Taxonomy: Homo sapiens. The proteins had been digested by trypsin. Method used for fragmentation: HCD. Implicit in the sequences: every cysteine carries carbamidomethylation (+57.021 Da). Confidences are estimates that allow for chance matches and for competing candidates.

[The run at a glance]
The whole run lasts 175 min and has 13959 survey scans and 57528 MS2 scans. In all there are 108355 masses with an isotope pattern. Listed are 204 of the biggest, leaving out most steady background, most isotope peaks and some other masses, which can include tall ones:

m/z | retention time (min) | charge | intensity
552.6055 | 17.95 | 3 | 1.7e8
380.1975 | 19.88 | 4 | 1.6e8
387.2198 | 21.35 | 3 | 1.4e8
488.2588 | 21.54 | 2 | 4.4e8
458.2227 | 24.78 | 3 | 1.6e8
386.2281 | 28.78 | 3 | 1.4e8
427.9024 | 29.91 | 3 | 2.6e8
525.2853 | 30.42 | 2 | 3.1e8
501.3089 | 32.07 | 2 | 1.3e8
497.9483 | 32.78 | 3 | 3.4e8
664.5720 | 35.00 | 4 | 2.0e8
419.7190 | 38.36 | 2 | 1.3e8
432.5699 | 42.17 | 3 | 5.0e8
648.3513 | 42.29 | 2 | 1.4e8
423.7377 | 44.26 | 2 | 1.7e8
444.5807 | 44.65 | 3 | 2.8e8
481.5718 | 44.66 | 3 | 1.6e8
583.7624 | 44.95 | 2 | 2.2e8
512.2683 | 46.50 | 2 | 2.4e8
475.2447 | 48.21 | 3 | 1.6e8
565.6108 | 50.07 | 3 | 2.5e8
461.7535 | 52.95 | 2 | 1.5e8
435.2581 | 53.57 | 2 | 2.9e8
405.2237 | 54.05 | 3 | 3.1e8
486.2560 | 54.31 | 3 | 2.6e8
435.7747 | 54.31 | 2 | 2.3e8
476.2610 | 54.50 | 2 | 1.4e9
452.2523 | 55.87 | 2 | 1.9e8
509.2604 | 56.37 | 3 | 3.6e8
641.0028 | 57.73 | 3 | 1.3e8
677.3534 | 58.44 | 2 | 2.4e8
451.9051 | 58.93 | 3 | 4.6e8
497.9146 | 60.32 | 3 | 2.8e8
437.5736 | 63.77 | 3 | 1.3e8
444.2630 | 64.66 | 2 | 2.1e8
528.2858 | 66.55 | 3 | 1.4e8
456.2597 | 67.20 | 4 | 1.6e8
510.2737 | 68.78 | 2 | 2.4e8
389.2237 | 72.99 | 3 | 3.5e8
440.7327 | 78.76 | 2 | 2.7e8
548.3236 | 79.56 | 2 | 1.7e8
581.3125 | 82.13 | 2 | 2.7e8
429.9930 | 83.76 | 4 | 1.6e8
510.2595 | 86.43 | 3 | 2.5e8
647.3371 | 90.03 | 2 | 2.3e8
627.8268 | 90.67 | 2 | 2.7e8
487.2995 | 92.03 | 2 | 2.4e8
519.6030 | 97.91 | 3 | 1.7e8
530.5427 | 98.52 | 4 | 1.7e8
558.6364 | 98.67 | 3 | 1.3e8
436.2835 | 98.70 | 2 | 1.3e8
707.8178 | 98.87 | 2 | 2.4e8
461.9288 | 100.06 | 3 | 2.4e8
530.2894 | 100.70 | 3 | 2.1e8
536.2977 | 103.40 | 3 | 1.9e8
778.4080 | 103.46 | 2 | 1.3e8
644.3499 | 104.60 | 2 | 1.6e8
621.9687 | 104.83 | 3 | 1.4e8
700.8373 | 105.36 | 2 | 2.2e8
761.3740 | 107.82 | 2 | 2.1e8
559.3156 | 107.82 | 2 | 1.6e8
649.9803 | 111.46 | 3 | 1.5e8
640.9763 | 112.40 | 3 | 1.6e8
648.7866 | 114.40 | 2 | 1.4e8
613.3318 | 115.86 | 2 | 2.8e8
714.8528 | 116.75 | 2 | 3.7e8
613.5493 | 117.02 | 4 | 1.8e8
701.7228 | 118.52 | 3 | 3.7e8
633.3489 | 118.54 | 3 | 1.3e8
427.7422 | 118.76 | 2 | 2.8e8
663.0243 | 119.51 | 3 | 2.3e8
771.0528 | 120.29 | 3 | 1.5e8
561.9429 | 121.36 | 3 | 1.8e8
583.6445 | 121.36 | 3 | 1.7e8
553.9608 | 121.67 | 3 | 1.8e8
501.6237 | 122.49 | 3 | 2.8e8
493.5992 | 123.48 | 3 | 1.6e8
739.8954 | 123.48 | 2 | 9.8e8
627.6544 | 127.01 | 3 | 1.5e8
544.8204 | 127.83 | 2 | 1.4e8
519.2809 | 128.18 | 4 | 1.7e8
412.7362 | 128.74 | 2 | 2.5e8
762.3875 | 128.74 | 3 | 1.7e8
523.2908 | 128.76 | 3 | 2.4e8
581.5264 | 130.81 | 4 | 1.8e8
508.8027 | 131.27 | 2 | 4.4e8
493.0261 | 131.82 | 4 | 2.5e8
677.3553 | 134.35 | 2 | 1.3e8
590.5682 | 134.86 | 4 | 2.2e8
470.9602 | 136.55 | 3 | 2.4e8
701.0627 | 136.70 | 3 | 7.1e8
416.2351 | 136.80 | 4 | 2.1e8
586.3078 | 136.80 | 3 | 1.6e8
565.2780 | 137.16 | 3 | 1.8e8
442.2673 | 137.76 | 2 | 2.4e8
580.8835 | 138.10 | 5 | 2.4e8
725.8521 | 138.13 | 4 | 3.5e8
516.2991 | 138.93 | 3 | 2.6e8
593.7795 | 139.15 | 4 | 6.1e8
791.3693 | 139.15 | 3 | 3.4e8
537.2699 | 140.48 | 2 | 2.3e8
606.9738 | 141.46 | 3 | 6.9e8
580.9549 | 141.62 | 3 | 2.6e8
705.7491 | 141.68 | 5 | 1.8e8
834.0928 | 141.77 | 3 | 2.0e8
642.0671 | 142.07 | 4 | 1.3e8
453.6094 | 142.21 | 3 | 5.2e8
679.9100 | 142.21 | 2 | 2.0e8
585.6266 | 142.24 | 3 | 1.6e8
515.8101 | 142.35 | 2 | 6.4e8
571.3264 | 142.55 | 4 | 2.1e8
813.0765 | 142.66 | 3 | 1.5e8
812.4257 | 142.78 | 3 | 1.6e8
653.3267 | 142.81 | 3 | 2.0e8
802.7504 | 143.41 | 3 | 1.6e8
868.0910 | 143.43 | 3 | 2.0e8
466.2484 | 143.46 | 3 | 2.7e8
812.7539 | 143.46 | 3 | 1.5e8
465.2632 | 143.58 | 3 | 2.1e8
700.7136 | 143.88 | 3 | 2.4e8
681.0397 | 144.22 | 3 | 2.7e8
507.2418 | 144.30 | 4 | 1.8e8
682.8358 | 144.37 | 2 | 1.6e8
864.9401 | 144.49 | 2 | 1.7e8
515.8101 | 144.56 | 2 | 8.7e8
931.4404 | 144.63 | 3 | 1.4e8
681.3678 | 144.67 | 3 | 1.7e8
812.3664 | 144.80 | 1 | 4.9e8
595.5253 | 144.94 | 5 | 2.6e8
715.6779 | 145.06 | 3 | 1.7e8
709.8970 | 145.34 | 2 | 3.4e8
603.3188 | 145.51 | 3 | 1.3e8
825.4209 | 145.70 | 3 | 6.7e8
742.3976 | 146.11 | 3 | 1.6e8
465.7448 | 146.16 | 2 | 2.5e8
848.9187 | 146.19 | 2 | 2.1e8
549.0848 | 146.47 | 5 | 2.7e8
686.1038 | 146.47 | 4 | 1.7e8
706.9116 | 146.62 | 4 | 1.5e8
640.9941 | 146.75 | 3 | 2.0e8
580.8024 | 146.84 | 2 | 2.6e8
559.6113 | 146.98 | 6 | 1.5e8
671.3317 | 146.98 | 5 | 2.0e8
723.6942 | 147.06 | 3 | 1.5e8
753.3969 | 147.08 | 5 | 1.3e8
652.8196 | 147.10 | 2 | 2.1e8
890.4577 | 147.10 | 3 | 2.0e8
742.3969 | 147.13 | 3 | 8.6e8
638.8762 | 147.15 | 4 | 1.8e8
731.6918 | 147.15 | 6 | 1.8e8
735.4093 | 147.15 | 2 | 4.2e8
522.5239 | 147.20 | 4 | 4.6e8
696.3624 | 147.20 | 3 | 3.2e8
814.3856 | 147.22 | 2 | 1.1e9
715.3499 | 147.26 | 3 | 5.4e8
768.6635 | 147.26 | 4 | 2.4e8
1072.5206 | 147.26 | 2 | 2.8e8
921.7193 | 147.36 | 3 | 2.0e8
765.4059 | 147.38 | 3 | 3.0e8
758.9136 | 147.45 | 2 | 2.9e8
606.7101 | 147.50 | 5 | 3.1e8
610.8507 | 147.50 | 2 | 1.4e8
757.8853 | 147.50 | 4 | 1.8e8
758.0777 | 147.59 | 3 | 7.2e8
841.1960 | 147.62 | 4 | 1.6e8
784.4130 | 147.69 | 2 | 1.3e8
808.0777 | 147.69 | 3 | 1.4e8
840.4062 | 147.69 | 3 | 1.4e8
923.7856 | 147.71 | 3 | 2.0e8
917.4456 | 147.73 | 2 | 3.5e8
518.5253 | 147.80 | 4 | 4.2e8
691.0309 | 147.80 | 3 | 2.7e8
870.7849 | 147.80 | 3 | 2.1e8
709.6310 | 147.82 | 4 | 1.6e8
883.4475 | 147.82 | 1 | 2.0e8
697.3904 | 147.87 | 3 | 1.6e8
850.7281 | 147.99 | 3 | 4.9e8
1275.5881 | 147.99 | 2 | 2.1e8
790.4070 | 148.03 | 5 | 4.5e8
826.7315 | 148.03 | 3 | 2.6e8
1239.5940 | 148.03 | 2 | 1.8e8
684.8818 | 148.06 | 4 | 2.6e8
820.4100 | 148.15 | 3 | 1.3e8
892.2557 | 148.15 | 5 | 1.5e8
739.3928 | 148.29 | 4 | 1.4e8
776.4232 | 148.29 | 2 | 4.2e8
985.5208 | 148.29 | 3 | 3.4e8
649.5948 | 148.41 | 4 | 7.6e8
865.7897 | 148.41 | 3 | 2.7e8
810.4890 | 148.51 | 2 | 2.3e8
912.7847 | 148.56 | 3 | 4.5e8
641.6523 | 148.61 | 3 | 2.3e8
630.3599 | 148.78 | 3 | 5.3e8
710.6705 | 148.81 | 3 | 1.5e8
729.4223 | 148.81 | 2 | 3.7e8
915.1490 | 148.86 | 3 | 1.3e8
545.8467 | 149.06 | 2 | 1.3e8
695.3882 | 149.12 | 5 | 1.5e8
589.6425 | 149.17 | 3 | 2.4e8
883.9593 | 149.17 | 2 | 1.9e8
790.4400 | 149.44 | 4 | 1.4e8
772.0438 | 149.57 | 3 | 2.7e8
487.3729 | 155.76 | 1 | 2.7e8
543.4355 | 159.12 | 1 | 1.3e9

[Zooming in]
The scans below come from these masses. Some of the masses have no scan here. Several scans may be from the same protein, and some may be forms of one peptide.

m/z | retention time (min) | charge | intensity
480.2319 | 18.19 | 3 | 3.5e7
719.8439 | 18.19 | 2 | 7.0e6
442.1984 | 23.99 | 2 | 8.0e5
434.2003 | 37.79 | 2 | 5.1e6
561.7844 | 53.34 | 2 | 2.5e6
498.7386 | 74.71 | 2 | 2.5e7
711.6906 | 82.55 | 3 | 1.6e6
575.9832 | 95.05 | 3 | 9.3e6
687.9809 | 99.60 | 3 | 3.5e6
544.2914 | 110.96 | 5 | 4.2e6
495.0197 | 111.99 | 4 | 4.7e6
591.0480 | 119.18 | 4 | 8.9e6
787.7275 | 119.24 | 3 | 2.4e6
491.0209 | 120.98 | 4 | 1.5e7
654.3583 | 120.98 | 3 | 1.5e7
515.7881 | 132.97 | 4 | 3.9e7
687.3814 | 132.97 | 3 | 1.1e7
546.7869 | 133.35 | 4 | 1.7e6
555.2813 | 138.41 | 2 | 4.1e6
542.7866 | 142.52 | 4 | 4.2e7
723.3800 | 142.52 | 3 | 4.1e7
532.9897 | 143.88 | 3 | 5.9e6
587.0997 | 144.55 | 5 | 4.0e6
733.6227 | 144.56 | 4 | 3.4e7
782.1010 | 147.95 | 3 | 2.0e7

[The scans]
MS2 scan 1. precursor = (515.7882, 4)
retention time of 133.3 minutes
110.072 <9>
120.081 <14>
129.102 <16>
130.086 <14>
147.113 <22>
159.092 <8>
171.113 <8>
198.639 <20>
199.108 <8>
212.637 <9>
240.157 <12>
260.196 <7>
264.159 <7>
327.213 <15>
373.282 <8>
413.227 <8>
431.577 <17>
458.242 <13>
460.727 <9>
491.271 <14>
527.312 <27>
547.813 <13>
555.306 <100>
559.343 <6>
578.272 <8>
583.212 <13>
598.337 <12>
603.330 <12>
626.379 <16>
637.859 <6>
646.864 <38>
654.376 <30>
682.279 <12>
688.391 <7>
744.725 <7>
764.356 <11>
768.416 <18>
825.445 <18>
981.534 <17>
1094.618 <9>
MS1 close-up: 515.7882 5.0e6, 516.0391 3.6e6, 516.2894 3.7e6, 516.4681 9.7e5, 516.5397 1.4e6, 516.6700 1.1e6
Assignments:
mz,ion
110.07,immonium H
120.08,b2-17^2
129.10,y1-18
130.09,y1-17
147.11,y1
171.11,internal LG
199.11,internal PT
212.64,b4^2
260.20,y2
327.21,b3
373.28,y3
413.23,y7^2
431.58,y12^3
491.27,y9^2
527.31,a5
547.81,y10^2
555.31,b5
559.34,y5
598.34,y11^2
626.38,a6
637.86,y12-18^2
646.86,y12^2
654.38,b6
688.39,y6
768.42,b7
825.45,y7
981.53,y9
1094.62,y10
Peptide: VRAPMVNPTLGVHEADLLK
Probability correct: 99%

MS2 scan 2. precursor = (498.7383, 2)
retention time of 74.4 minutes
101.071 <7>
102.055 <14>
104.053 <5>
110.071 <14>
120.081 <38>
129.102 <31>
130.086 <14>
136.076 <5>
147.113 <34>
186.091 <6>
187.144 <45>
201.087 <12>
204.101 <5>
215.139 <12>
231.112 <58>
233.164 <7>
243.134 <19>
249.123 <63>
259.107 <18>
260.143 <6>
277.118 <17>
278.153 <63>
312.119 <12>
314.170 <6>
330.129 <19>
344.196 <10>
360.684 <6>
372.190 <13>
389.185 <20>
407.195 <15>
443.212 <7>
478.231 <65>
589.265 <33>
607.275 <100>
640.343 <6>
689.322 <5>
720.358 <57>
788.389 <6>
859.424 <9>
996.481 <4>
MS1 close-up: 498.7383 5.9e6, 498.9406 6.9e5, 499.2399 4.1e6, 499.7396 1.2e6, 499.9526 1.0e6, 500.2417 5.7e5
Assignments:
mz,ion
102.06,a1
104.05,immonium M
120.08,immonium F
129.10,y1-18
130.09,y1-17
147.11,y1
201.09,internal EA
215.14,internal IE-28
243.13,internal IE
249.12,a2
259.11,b2-18
260.14,y2-18
277.12,b2
278.15,y2
312.12,internal EAE-18
314.17,internal IEA
330.13,internal EAE
360.68,y6^2
372.19,b3-18
389.19,y3-18
407.20,y3
443.21,internal IEAE
478.23,y4
589.27,y5-18
607.28,y5
720.36,y6
Peptide: EFIEAEMK
Probability correct: 99%

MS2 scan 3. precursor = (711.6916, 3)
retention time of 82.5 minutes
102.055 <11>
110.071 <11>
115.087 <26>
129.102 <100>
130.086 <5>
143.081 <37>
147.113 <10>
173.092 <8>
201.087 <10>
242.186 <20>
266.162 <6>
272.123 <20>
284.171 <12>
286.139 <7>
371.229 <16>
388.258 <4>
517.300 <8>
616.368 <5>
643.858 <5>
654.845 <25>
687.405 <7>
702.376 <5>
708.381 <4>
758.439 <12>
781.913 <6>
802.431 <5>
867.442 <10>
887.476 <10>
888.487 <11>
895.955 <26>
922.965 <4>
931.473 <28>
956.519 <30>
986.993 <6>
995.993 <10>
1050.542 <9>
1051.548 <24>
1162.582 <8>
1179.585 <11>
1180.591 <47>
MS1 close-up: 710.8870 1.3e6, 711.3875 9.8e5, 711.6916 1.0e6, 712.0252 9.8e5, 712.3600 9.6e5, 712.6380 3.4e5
Assignments:
mz,ion
102.06,immonium E
110.07,immonium H
115.09,a2
129.10,y1-18
130.09,y1-17
143.08,b2
147.11,y1
173.09,internal AE-28
201.09,internal AE
266.16,y2-18
272.12,b3
284.17,y2
643.86,y11^2
708.38,y12^2
781.91,y13^2
867.44,y15^2
895.96,y16^2
922.97,y17-17^2
931.47,y17^2
956.52,y8
986.99,y18-18^2
995.99,y18^2
Peptide: AAEAGGNFETTKPGELYIHK
Probability correct: 99%

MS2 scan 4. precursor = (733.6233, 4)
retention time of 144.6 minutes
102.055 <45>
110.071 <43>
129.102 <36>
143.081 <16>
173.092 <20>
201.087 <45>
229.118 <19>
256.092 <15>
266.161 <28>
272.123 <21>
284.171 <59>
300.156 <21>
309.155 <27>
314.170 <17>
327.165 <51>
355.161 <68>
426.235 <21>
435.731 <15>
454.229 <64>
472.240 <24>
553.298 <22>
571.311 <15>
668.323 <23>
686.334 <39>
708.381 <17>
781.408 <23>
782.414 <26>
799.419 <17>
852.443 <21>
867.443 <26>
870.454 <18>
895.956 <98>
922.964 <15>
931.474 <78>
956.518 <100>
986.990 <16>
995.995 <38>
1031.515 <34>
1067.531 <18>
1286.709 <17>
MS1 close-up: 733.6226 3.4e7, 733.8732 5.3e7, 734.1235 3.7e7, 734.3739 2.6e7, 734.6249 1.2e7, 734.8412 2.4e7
Against scan 3, this peptide measures about 798.41 Da heavier. Shared peaks include scan 3's y2, y8, y12^2, y15^2, y16^2, y17^2 and y18^2.
Assignments:
mz,ion
102.06,a1
110.07,immonium H
129.10,y1-18
143.08,internal AA
173.09,internal AE-28
201.09,internal AE
229.12,internal DL
256.09,b3-18
266.16,y2-18
272.12,internal AAE
284.17,y2
300.16,internal DLA
314.17,internal VVD
355.16,b4-18
454.23,b5-18
472.24,b5
553.30,b6-18
571.31,b6
668.32,b7-18
686.33,b7
708.38,y12^2
781.41,b8-18
799.42,b8
852.44,b9-18
867.44,y15^2
870.45,b9
895.96,y16^2
922.96,y17-17^2
931.47,y17^2
956.52,y8
986.99,y18-18^2
996.00,y18^2
1031.52,y19^2
1286.71,y11
Peptide: EGSVVVDLAAEAGGNFETTKPGELYIHK
Probability correct: 90%

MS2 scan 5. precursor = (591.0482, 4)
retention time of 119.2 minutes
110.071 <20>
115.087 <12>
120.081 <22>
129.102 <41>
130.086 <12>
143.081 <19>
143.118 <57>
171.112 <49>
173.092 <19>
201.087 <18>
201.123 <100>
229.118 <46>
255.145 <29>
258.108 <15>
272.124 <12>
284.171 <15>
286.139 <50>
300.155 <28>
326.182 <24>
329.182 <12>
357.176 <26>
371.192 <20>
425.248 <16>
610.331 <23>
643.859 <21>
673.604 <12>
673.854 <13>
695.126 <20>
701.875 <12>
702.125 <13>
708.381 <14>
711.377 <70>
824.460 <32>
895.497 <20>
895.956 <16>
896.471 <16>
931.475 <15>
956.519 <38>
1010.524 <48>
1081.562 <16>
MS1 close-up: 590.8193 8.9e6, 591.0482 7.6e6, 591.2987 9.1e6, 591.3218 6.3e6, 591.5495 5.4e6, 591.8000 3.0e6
Against scan 3, this peptide measures about 228.11 Da heavier. The peaks in common include that scan's y2, y8, y11^2, y12^2, y16^2 and y17^2. Moved by the same mass: that scan's b2 to 371.19 (b4 here).
Assignments:
mz,ion
110.07,immonium H
120.08,immonium F
129.10,y1-18
130.09,y1-17
201.12,a2
229.12,b2
258.11,internal EAG
272.12,internal AAE
284.17,y2
300.16,b3
371.19,b4
643.86,y11^2
708.38,y12^2
895.96,y16^2
931.48,y17^2
956.52,y8
Peptide: DLAAEAGGNFETTKPGELYIHK
Probability correct: 90%

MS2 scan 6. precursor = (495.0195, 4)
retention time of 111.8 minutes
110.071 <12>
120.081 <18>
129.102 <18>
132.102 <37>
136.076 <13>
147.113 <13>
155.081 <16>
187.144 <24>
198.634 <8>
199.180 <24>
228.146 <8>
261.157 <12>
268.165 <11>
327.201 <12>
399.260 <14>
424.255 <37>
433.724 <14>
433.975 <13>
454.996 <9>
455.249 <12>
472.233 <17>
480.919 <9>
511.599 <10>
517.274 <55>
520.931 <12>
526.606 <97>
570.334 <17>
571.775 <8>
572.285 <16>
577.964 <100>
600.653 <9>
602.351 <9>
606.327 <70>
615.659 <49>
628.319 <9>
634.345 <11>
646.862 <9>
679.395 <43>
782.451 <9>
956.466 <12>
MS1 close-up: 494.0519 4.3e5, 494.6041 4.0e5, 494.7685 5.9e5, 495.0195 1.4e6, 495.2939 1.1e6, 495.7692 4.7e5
Assignments: no ion series assigned
Peptide: no peptide assigned

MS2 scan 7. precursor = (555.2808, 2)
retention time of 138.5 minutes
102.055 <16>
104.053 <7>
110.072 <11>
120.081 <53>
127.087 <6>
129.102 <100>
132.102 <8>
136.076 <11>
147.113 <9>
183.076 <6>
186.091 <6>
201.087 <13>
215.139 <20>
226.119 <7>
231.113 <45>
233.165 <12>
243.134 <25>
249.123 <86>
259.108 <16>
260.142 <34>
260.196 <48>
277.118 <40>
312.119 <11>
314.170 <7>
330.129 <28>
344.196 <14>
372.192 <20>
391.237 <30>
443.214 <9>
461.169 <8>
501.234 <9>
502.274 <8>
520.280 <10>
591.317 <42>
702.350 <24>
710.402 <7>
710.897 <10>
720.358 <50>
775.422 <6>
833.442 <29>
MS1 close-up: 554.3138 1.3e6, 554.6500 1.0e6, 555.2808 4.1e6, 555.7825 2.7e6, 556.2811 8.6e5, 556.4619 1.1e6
Compared with scan 2, this peptide measures about 113.09 Da heavier. The peaks in common include that scan's b2. Shifted by that mass: scan 2's y1 to 260.20 (y2 here), y2 to 391.24 (y3 here), y3 to 520.28 (y4 here), y4 to 591.32 (y5 here), y5 to 720.36 (y6 here).
Assignments:
mz,ion
102.06,a1
104.05,immonium M
120.08,immonium F
132.10,y1
183.08,internal EA-18
201.09,internal EA
215.14,internal IE-28
243.13,internal IE
249.12,a2
259.11,b2-18
260.14,internal MK
260.20,y2
277.12,b2
312.12,internal EAE-18
314.17,internal IEA
330.13,internal EAE
372.19,b3-18
391.24,y3
443.21,internal IEAE
461.17,internal EAEM
501.23,b4-18
502.27,y4-18
520.28,y4
591.32,y5
702.35,y6-18
720.36,y6
833.44,y7
Peptide: EFIEAEMKL
Probability correct: 99%

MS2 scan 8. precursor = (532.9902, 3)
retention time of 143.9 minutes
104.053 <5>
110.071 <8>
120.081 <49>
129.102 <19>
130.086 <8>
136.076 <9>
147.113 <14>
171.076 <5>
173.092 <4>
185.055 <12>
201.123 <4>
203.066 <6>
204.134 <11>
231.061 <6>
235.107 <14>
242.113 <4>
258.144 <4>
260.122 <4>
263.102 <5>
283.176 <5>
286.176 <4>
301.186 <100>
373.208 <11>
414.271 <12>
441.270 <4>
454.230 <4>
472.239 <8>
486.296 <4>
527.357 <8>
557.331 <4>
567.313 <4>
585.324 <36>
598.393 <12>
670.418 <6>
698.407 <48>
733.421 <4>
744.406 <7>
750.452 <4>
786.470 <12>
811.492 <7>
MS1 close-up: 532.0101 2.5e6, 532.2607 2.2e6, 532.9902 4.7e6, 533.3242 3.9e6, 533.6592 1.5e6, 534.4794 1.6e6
Assignments:
mz,ion
129.10,y1-18
130.09,y1-17
147.11,y1
173.09,internal TA
201.12,internal IS
204.13,y2
242.11,internal STA-18
258.14,b2
260.12,internal STA
283.18,y3-18
286.18,internal TAL
301.19,y3
373.21,internal ISTA
414.27,y4
441.27,internal VDIL
454.23,b4-18
472.24,b4
527.36,y5
557.33,a5
567.31,b5-18
585.32,b5
598.39,y6
670.42,y13^2
698.41,b6
786.47,y8
811.49,b7
Peptide: KEVDILISTALIPGK
Probability correct: 99%

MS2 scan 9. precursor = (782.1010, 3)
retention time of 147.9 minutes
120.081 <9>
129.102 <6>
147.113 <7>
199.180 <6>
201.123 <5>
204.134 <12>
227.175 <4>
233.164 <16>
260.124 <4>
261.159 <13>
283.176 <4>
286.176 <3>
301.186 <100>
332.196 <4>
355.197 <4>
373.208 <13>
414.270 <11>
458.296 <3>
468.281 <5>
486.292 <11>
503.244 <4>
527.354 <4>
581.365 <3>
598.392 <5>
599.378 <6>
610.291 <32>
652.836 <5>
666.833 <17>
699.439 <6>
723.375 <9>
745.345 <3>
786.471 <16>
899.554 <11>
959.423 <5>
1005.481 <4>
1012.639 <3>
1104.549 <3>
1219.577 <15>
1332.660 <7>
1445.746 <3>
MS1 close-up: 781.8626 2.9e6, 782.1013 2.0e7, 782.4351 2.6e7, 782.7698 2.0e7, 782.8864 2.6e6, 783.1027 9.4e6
Against scan 8, this peptide measures about 747.33 Da heavier. The peaks in common include scan 8's y1, y2, y3, y4, y5, y6 and y8. Shifted by that mass: scan 8's b2 to 1005.48 (b8 here), b4 to 1219.58 (b10 here), b5 to 1332.66 (b11 here), b6 to 1445.75 (b12 here).
Assignments:
mz,ion
120.08,immonium F
129.10,y1-18
147.11,y1
199.18,internal IL-28
201.12,internal IS
204.13,y2
227.18,internal IL
233.16,a2
260.12,internal STA
261.16,b2
283.18,y3-18
286.18,internal TAL
301.19,y3
332.20,b3
373.21,internal ISTA
414.27,y4
503.24,b8^2
527.35,y5
581.37,y6-17
598.39,y6
610.29,b10^2
666.83,b11^2
699.44,y7
723.38,b12^2
786.47,y8
899.55,y9
1005.48,b8
1012.64,y10
1104.55,b9
1219.58,b10
1332.66,b11
1445.75,b12
Peptide: LFAQQCKEVDILISTALIPGK
Probability correct: 99%

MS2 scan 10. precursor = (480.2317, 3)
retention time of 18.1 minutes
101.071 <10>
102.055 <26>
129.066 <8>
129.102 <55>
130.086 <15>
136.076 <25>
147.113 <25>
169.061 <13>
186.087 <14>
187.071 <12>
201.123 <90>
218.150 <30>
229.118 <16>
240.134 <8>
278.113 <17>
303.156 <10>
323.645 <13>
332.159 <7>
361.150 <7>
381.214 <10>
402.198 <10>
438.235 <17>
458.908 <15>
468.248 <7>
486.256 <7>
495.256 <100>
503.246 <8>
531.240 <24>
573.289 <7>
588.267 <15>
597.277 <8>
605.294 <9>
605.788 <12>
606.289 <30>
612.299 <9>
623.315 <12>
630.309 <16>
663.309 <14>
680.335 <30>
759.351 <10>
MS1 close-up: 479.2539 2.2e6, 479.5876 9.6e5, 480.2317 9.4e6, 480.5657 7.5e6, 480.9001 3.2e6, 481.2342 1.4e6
Assignments:
mz,ion
101.07,immonium Q
102.06,immonium E
129.10,y1-18
130.09,y1-17
136.08,immonium Y
147.11,y1
169.06,internal GE-18
186.09,internal GQ
187.07,internal GE
201.12,a2
218.15,y2
229.12,b2
278.11,internal GGY
332.16,y7-17^2
381.21,y3
402.20,internal KESG
438.24,y4
468.25,b4-18
486.26,b4
495.26,y5
573.29,b5
597.28,y12-17^2
605.79,y12^2
606.29,y6-17
612.30,b6-18
623.32,y6
630.31,b6
663.31,y7-17
680.34,y7
759.35,b7
Peptide: DLKESGEGQGGYAK
Probability correct: 99%

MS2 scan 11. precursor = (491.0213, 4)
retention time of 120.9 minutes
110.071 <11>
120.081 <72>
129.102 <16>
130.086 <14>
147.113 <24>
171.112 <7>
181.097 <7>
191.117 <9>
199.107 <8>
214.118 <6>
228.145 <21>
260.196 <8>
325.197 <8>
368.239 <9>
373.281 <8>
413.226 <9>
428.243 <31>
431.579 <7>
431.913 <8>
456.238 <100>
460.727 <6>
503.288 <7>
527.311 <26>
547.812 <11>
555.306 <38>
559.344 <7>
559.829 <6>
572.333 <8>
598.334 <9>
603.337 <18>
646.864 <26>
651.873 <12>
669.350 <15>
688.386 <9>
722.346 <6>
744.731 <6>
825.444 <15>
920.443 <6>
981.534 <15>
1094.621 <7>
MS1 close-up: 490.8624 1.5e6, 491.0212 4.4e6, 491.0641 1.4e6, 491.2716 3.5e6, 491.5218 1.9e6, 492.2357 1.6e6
Relative to scan 1, this peptide measures about 99.07 Da lighter. Recurring here: scan 1's y7, y7^2, y9, y10, y10^2, y11^2, y12^2 and y12^3. Moved by the same mass: scan 1's b3 to 228.15 (b2 here), b5 to 456.24 (b4 here), b6 to 555.31 (b5 here), b7 to 669.35 (b6 here).
Assignments:
mz,ion
110.07,immonium H
129.10,y1-18
130.09,y1-17
147.11,y1
171.11,internal LG
181.10,internal PT-18
199.11,internal PT
214.12,internal VN
228.15,b2
260.20,y2
325.20,b3
373.28,y3
413.23,y7^2
428.24,a4
431.58,y12^3
431.91,y12^3 M+1
456.24,b4
527.31,a5
547.81,y10^2
555.31,b5
559.34,y5
598.33,y11^2
646.86,y12^2
669.35,b6
688.39,y6
825.44,y7
981.53,y9
1094.62,y10
Peptide: RAPMVNPTLGVHEADLLK
Probability correct: 99%

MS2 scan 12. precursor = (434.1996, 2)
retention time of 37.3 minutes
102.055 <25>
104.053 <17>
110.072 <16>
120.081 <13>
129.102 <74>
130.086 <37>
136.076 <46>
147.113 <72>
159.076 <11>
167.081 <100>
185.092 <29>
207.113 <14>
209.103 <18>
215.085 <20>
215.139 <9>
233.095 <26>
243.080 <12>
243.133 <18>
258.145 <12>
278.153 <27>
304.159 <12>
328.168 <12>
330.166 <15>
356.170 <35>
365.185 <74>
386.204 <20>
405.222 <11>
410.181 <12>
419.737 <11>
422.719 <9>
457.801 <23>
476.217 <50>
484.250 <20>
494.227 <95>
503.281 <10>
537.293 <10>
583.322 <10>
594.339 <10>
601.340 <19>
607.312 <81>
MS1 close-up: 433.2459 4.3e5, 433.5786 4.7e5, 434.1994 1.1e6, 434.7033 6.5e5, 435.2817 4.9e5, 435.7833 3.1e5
Assignments:
mz,ion
102.06,a1
104.05,immonium M
129.10,y1-18
130.09,y1-17
147.11,y1
215.14,internal IE-28
233.10,a2
243.08,b2-18
243.13,internal IE
278.15,y2
304.16,y5^2
330.17,internal IES
365.19,y3
476.22,y4-18
494.23,y4
607.31,y5
Peptide: EMIESMK
Probability correct: 99%

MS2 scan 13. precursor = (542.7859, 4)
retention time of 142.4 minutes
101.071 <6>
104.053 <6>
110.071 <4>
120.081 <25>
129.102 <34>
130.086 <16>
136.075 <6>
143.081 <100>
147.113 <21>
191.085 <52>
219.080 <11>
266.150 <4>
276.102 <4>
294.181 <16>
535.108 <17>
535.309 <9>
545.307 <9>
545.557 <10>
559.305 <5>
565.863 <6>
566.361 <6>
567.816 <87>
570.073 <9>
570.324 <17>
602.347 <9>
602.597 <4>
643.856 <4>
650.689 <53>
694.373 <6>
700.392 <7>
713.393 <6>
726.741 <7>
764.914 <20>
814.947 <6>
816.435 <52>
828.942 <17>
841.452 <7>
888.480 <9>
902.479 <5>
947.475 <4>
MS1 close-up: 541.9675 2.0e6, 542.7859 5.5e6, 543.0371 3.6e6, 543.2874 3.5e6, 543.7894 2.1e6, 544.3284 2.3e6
Assignments:
mz,ion
101.07,immonium Q
104.05,immonium M
120.08,immonium F
129.10,y1-18
130.09,y1-17
143.08,internal AA
147.11,y1
191.09,a2
219.08,b2
276.10,b3
294.18,y2
559.31,y10-17^2
567.82,y10^2
650.69,y18^3
694.37,y19^3
Peptide: SMGAIVRGFDTRAAALEQFK
Probability correct: 90%

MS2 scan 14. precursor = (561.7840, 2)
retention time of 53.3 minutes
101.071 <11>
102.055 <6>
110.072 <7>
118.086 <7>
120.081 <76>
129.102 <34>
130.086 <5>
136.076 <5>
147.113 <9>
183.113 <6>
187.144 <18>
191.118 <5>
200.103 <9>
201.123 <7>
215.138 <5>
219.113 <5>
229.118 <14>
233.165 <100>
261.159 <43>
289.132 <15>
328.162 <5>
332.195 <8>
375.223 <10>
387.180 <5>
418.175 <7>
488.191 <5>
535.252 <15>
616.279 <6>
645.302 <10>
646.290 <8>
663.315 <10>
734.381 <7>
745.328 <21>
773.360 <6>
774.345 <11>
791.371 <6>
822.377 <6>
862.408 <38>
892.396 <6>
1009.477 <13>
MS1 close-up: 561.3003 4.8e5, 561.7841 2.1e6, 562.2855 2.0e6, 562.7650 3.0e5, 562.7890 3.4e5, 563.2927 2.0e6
Assignments:
mz,ion
101.07,immonium Q
102.06,immonium E
118.09,y1
120.08,immonium F
191.12,internal FA-28
200.10,internal AQ
219.11,internal FA
229.12,y2-18
233.17,a2
261.16,b2
289.13,internal CK
328.16,internal AQQ
332.20,b3
375.22,y3
387.18,y6-18^2
418.18,internal CKE
488.19,internal AQQC
535.25,y4
645.30,y5-18
646.29,y5-17
663.32,y5
773.36,y6-18
774.35,y6-17
791.37,y6
862.41,y7
1009.48,y8
Peptide: LFAQQCKEV
Probability correct: 99%

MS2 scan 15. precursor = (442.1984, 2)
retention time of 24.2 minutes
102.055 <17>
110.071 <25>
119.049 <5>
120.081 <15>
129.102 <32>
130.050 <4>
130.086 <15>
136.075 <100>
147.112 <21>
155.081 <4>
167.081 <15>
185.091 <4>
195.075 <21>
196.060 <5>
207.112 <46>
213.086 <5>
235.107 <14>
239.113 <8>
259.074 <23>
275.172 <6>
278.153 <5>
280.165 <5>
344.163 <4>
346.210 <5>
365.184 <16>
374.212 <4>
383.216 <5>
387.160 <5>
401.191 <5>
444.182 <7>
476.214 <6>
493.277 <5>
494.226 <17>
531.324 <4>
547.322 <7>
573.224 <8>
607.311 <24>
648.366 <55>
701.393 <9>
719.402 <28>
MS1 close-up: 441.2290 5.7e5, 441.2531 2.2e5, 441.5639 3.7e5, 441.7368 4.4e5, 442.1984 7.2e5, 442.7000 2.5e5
Relative to scan 12, this peptide measures about 16.00 Da heavier. Recurring here: that scan's y1, y2, y3, y4 and y5.
Assignments:
mz,ion
102.06,a1
129.10,y1-18
130.09,y1-17
147.11,y1
213.09,b2-64
259.07,b2-18
278.15,y2
365.18,y3
476.21,y4-18
494.23,y4
607.31,y5
Peptide: EM(ox)IESMK
Probability correct: 99%

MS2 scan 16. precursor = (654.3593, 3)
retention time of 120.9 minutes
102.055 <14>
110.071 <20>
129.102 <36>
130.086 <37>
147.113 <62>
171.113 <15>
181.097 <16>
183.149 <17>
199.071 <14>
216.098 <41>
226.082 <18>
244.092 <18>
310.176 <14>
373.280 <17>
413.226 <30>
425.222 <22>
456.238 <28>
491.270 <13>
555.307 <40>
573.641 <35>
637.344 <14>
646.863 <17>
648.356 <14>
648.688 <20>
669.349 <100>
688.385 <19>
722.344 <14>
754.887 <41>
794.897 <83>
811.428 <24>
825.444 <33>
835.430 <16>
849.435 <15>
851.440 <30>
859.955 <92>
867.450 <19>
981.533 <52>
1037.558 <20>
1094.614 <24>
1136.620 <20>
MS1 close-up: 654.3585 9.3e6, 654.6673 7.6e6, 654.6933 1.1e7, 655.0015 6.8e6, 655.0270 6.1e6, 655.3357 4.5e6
Same neutral mass as scan 11, at another charge and at about the same time. Recurring here: scan 11's y1, y3, y6, y7, y7^2, y9, y10 and y12^2.
Assignments:
mz,ion
102.06,immonium E
110.07,immonium H
129.10,y1-18
130.09,y1-17
147.11,y1
171.11,internal LG
373.28,y3
413.23,y7^2
425.22,b8-18^2
456.24,b4
491.27,y9^2
555.31,b5
637.34,b12^2
646.86,y12^2
648.36,p-18^3
648.69,p-17^3
669.35,b6
688.39,y6
794.90,b15^2
825.44,y7
849.44,b8-18
851.44,b16^2
867.45,b8
981.53,y9
1037.56,b10
1094.61,y10
1136.62,b11
Peptide: RAPMVNPTLGVHEADLLK
Probability correct: 99%

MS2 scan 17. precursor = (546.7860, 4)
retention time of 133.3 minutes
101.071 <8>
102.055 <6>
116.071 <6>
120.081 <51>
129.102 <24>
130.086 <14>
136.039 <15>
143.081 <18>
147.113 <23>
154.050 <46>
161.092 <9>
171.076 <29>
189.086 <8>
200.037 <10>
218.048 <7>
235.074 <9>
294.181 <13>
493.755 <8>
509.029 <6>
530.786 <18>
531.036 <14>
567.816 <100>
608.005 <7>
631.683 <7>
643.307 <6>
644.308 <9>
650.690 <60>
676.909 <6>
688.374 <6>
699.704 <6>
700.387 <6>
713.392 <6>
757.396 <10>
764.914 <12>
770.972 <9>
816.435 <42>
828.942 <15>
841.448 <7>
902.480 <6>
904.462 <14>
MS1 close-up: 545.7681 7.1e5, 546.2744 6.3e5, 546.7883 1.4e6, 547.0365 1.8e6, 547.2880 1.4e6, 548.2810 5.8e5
Against scan 13, this peptide measures about 16.00 Da heavier. The peaks in common include that scan's y1, y2, y10^2 and y18^3. Shifted by that mass, divided by the ion's charge: that scan's b2 to 235.07, y19^3 to 699.70.
Assignments:
mz,ion
101.07,immonium Q
102.06,immonium E
120.08,immonium F
129.10,y1-18
130.09,y1-17
143.08,internal AA
147.11,y1
171.08,b2-64
235.07,b2
294.18,y2
530.79,p-64^4
531.04,p-64^4 M+1
567.82,y10^2
608.01,y16^3
631.68,y17^3
650.69,y18^3
699.70,y19^3
Peptide: SM(ox)GAIVRGFDTRAAALEQFK
Probability correct: 90%

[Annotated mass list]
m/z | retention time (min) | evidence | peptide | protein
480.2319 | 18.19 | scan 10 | DLKESGEGQGGYAK | NNT
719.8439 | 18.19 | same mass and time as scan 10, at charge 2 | DLKESGEGQGGYAK | NNT
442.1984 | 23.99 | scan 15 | EM(ox)IESMK | NNT
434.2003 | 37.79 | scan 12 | EMIESMK | NNT
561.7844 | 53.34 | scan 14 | LFAQQCKEV | NNT
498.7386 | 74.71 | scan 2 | EFIEAEMK | NNT
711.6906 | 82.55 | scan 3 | AAEAGGNFETTKPGELYIHK | NNT
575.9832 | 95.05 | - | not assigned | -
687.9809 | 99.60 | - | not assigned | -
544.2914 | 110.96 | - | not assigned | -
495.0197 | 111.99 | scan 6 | not assigned | -
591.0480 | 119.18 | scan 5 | DLAAEAGGNFETTKPGELYIHK | NNT
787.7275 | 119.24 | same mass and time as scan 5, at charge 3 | DLAAEAGGNFETTKPGELYIHK | NNT
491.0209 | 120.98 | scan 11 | RAPMVNPTLGVHEADLLK | NNT
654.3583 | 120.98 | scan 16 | RAPMVNPTLGVHEADLLK | NNT
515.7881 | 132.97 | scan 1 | VRAPMVNPTLGVHEADLLK | NNT
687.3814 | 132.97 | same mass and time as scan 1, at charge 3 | VRAPMVNPTLGVHEADLLK | NNT
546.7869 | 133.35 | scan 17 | SM(ox)GAIVRGFDTRAAALEQFK | NNT
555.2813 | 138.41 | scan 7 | EFIEAEMKL | NNT
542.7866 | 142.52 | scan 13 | SMGAIVRGFDTRAAALEQFK | NNT
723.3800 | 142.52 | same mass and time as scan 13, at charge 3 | SMGAIVRGFDTRAAALEQFK | NNT
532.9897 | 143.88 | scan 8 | KEVDILISTALIPGK | NNT
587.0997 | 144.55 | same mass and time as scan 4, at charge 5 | EGSVVVDLAAEAGGNFETTKPGELYIHK | NNT
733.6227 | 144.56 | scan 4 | EGSVVVDLAAEAGGNFETTKPGELYIHK | NNT
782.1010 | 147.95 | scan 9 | LFAQQCKEVDILISTALIPGK | NNT

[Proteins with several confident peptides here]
- Scans 1, 2, 3, 4, 5, 7, 8, 9, 10, 11, 12, 13, 14, 15, 16 and 17: 13 peptides of NAD(P) transhydrogenase, mitochondrial (NNT, Q13423). These scans cover residues 128-146, 248-267, 277-290, 295-323 and 332-366 of its 1086 residues.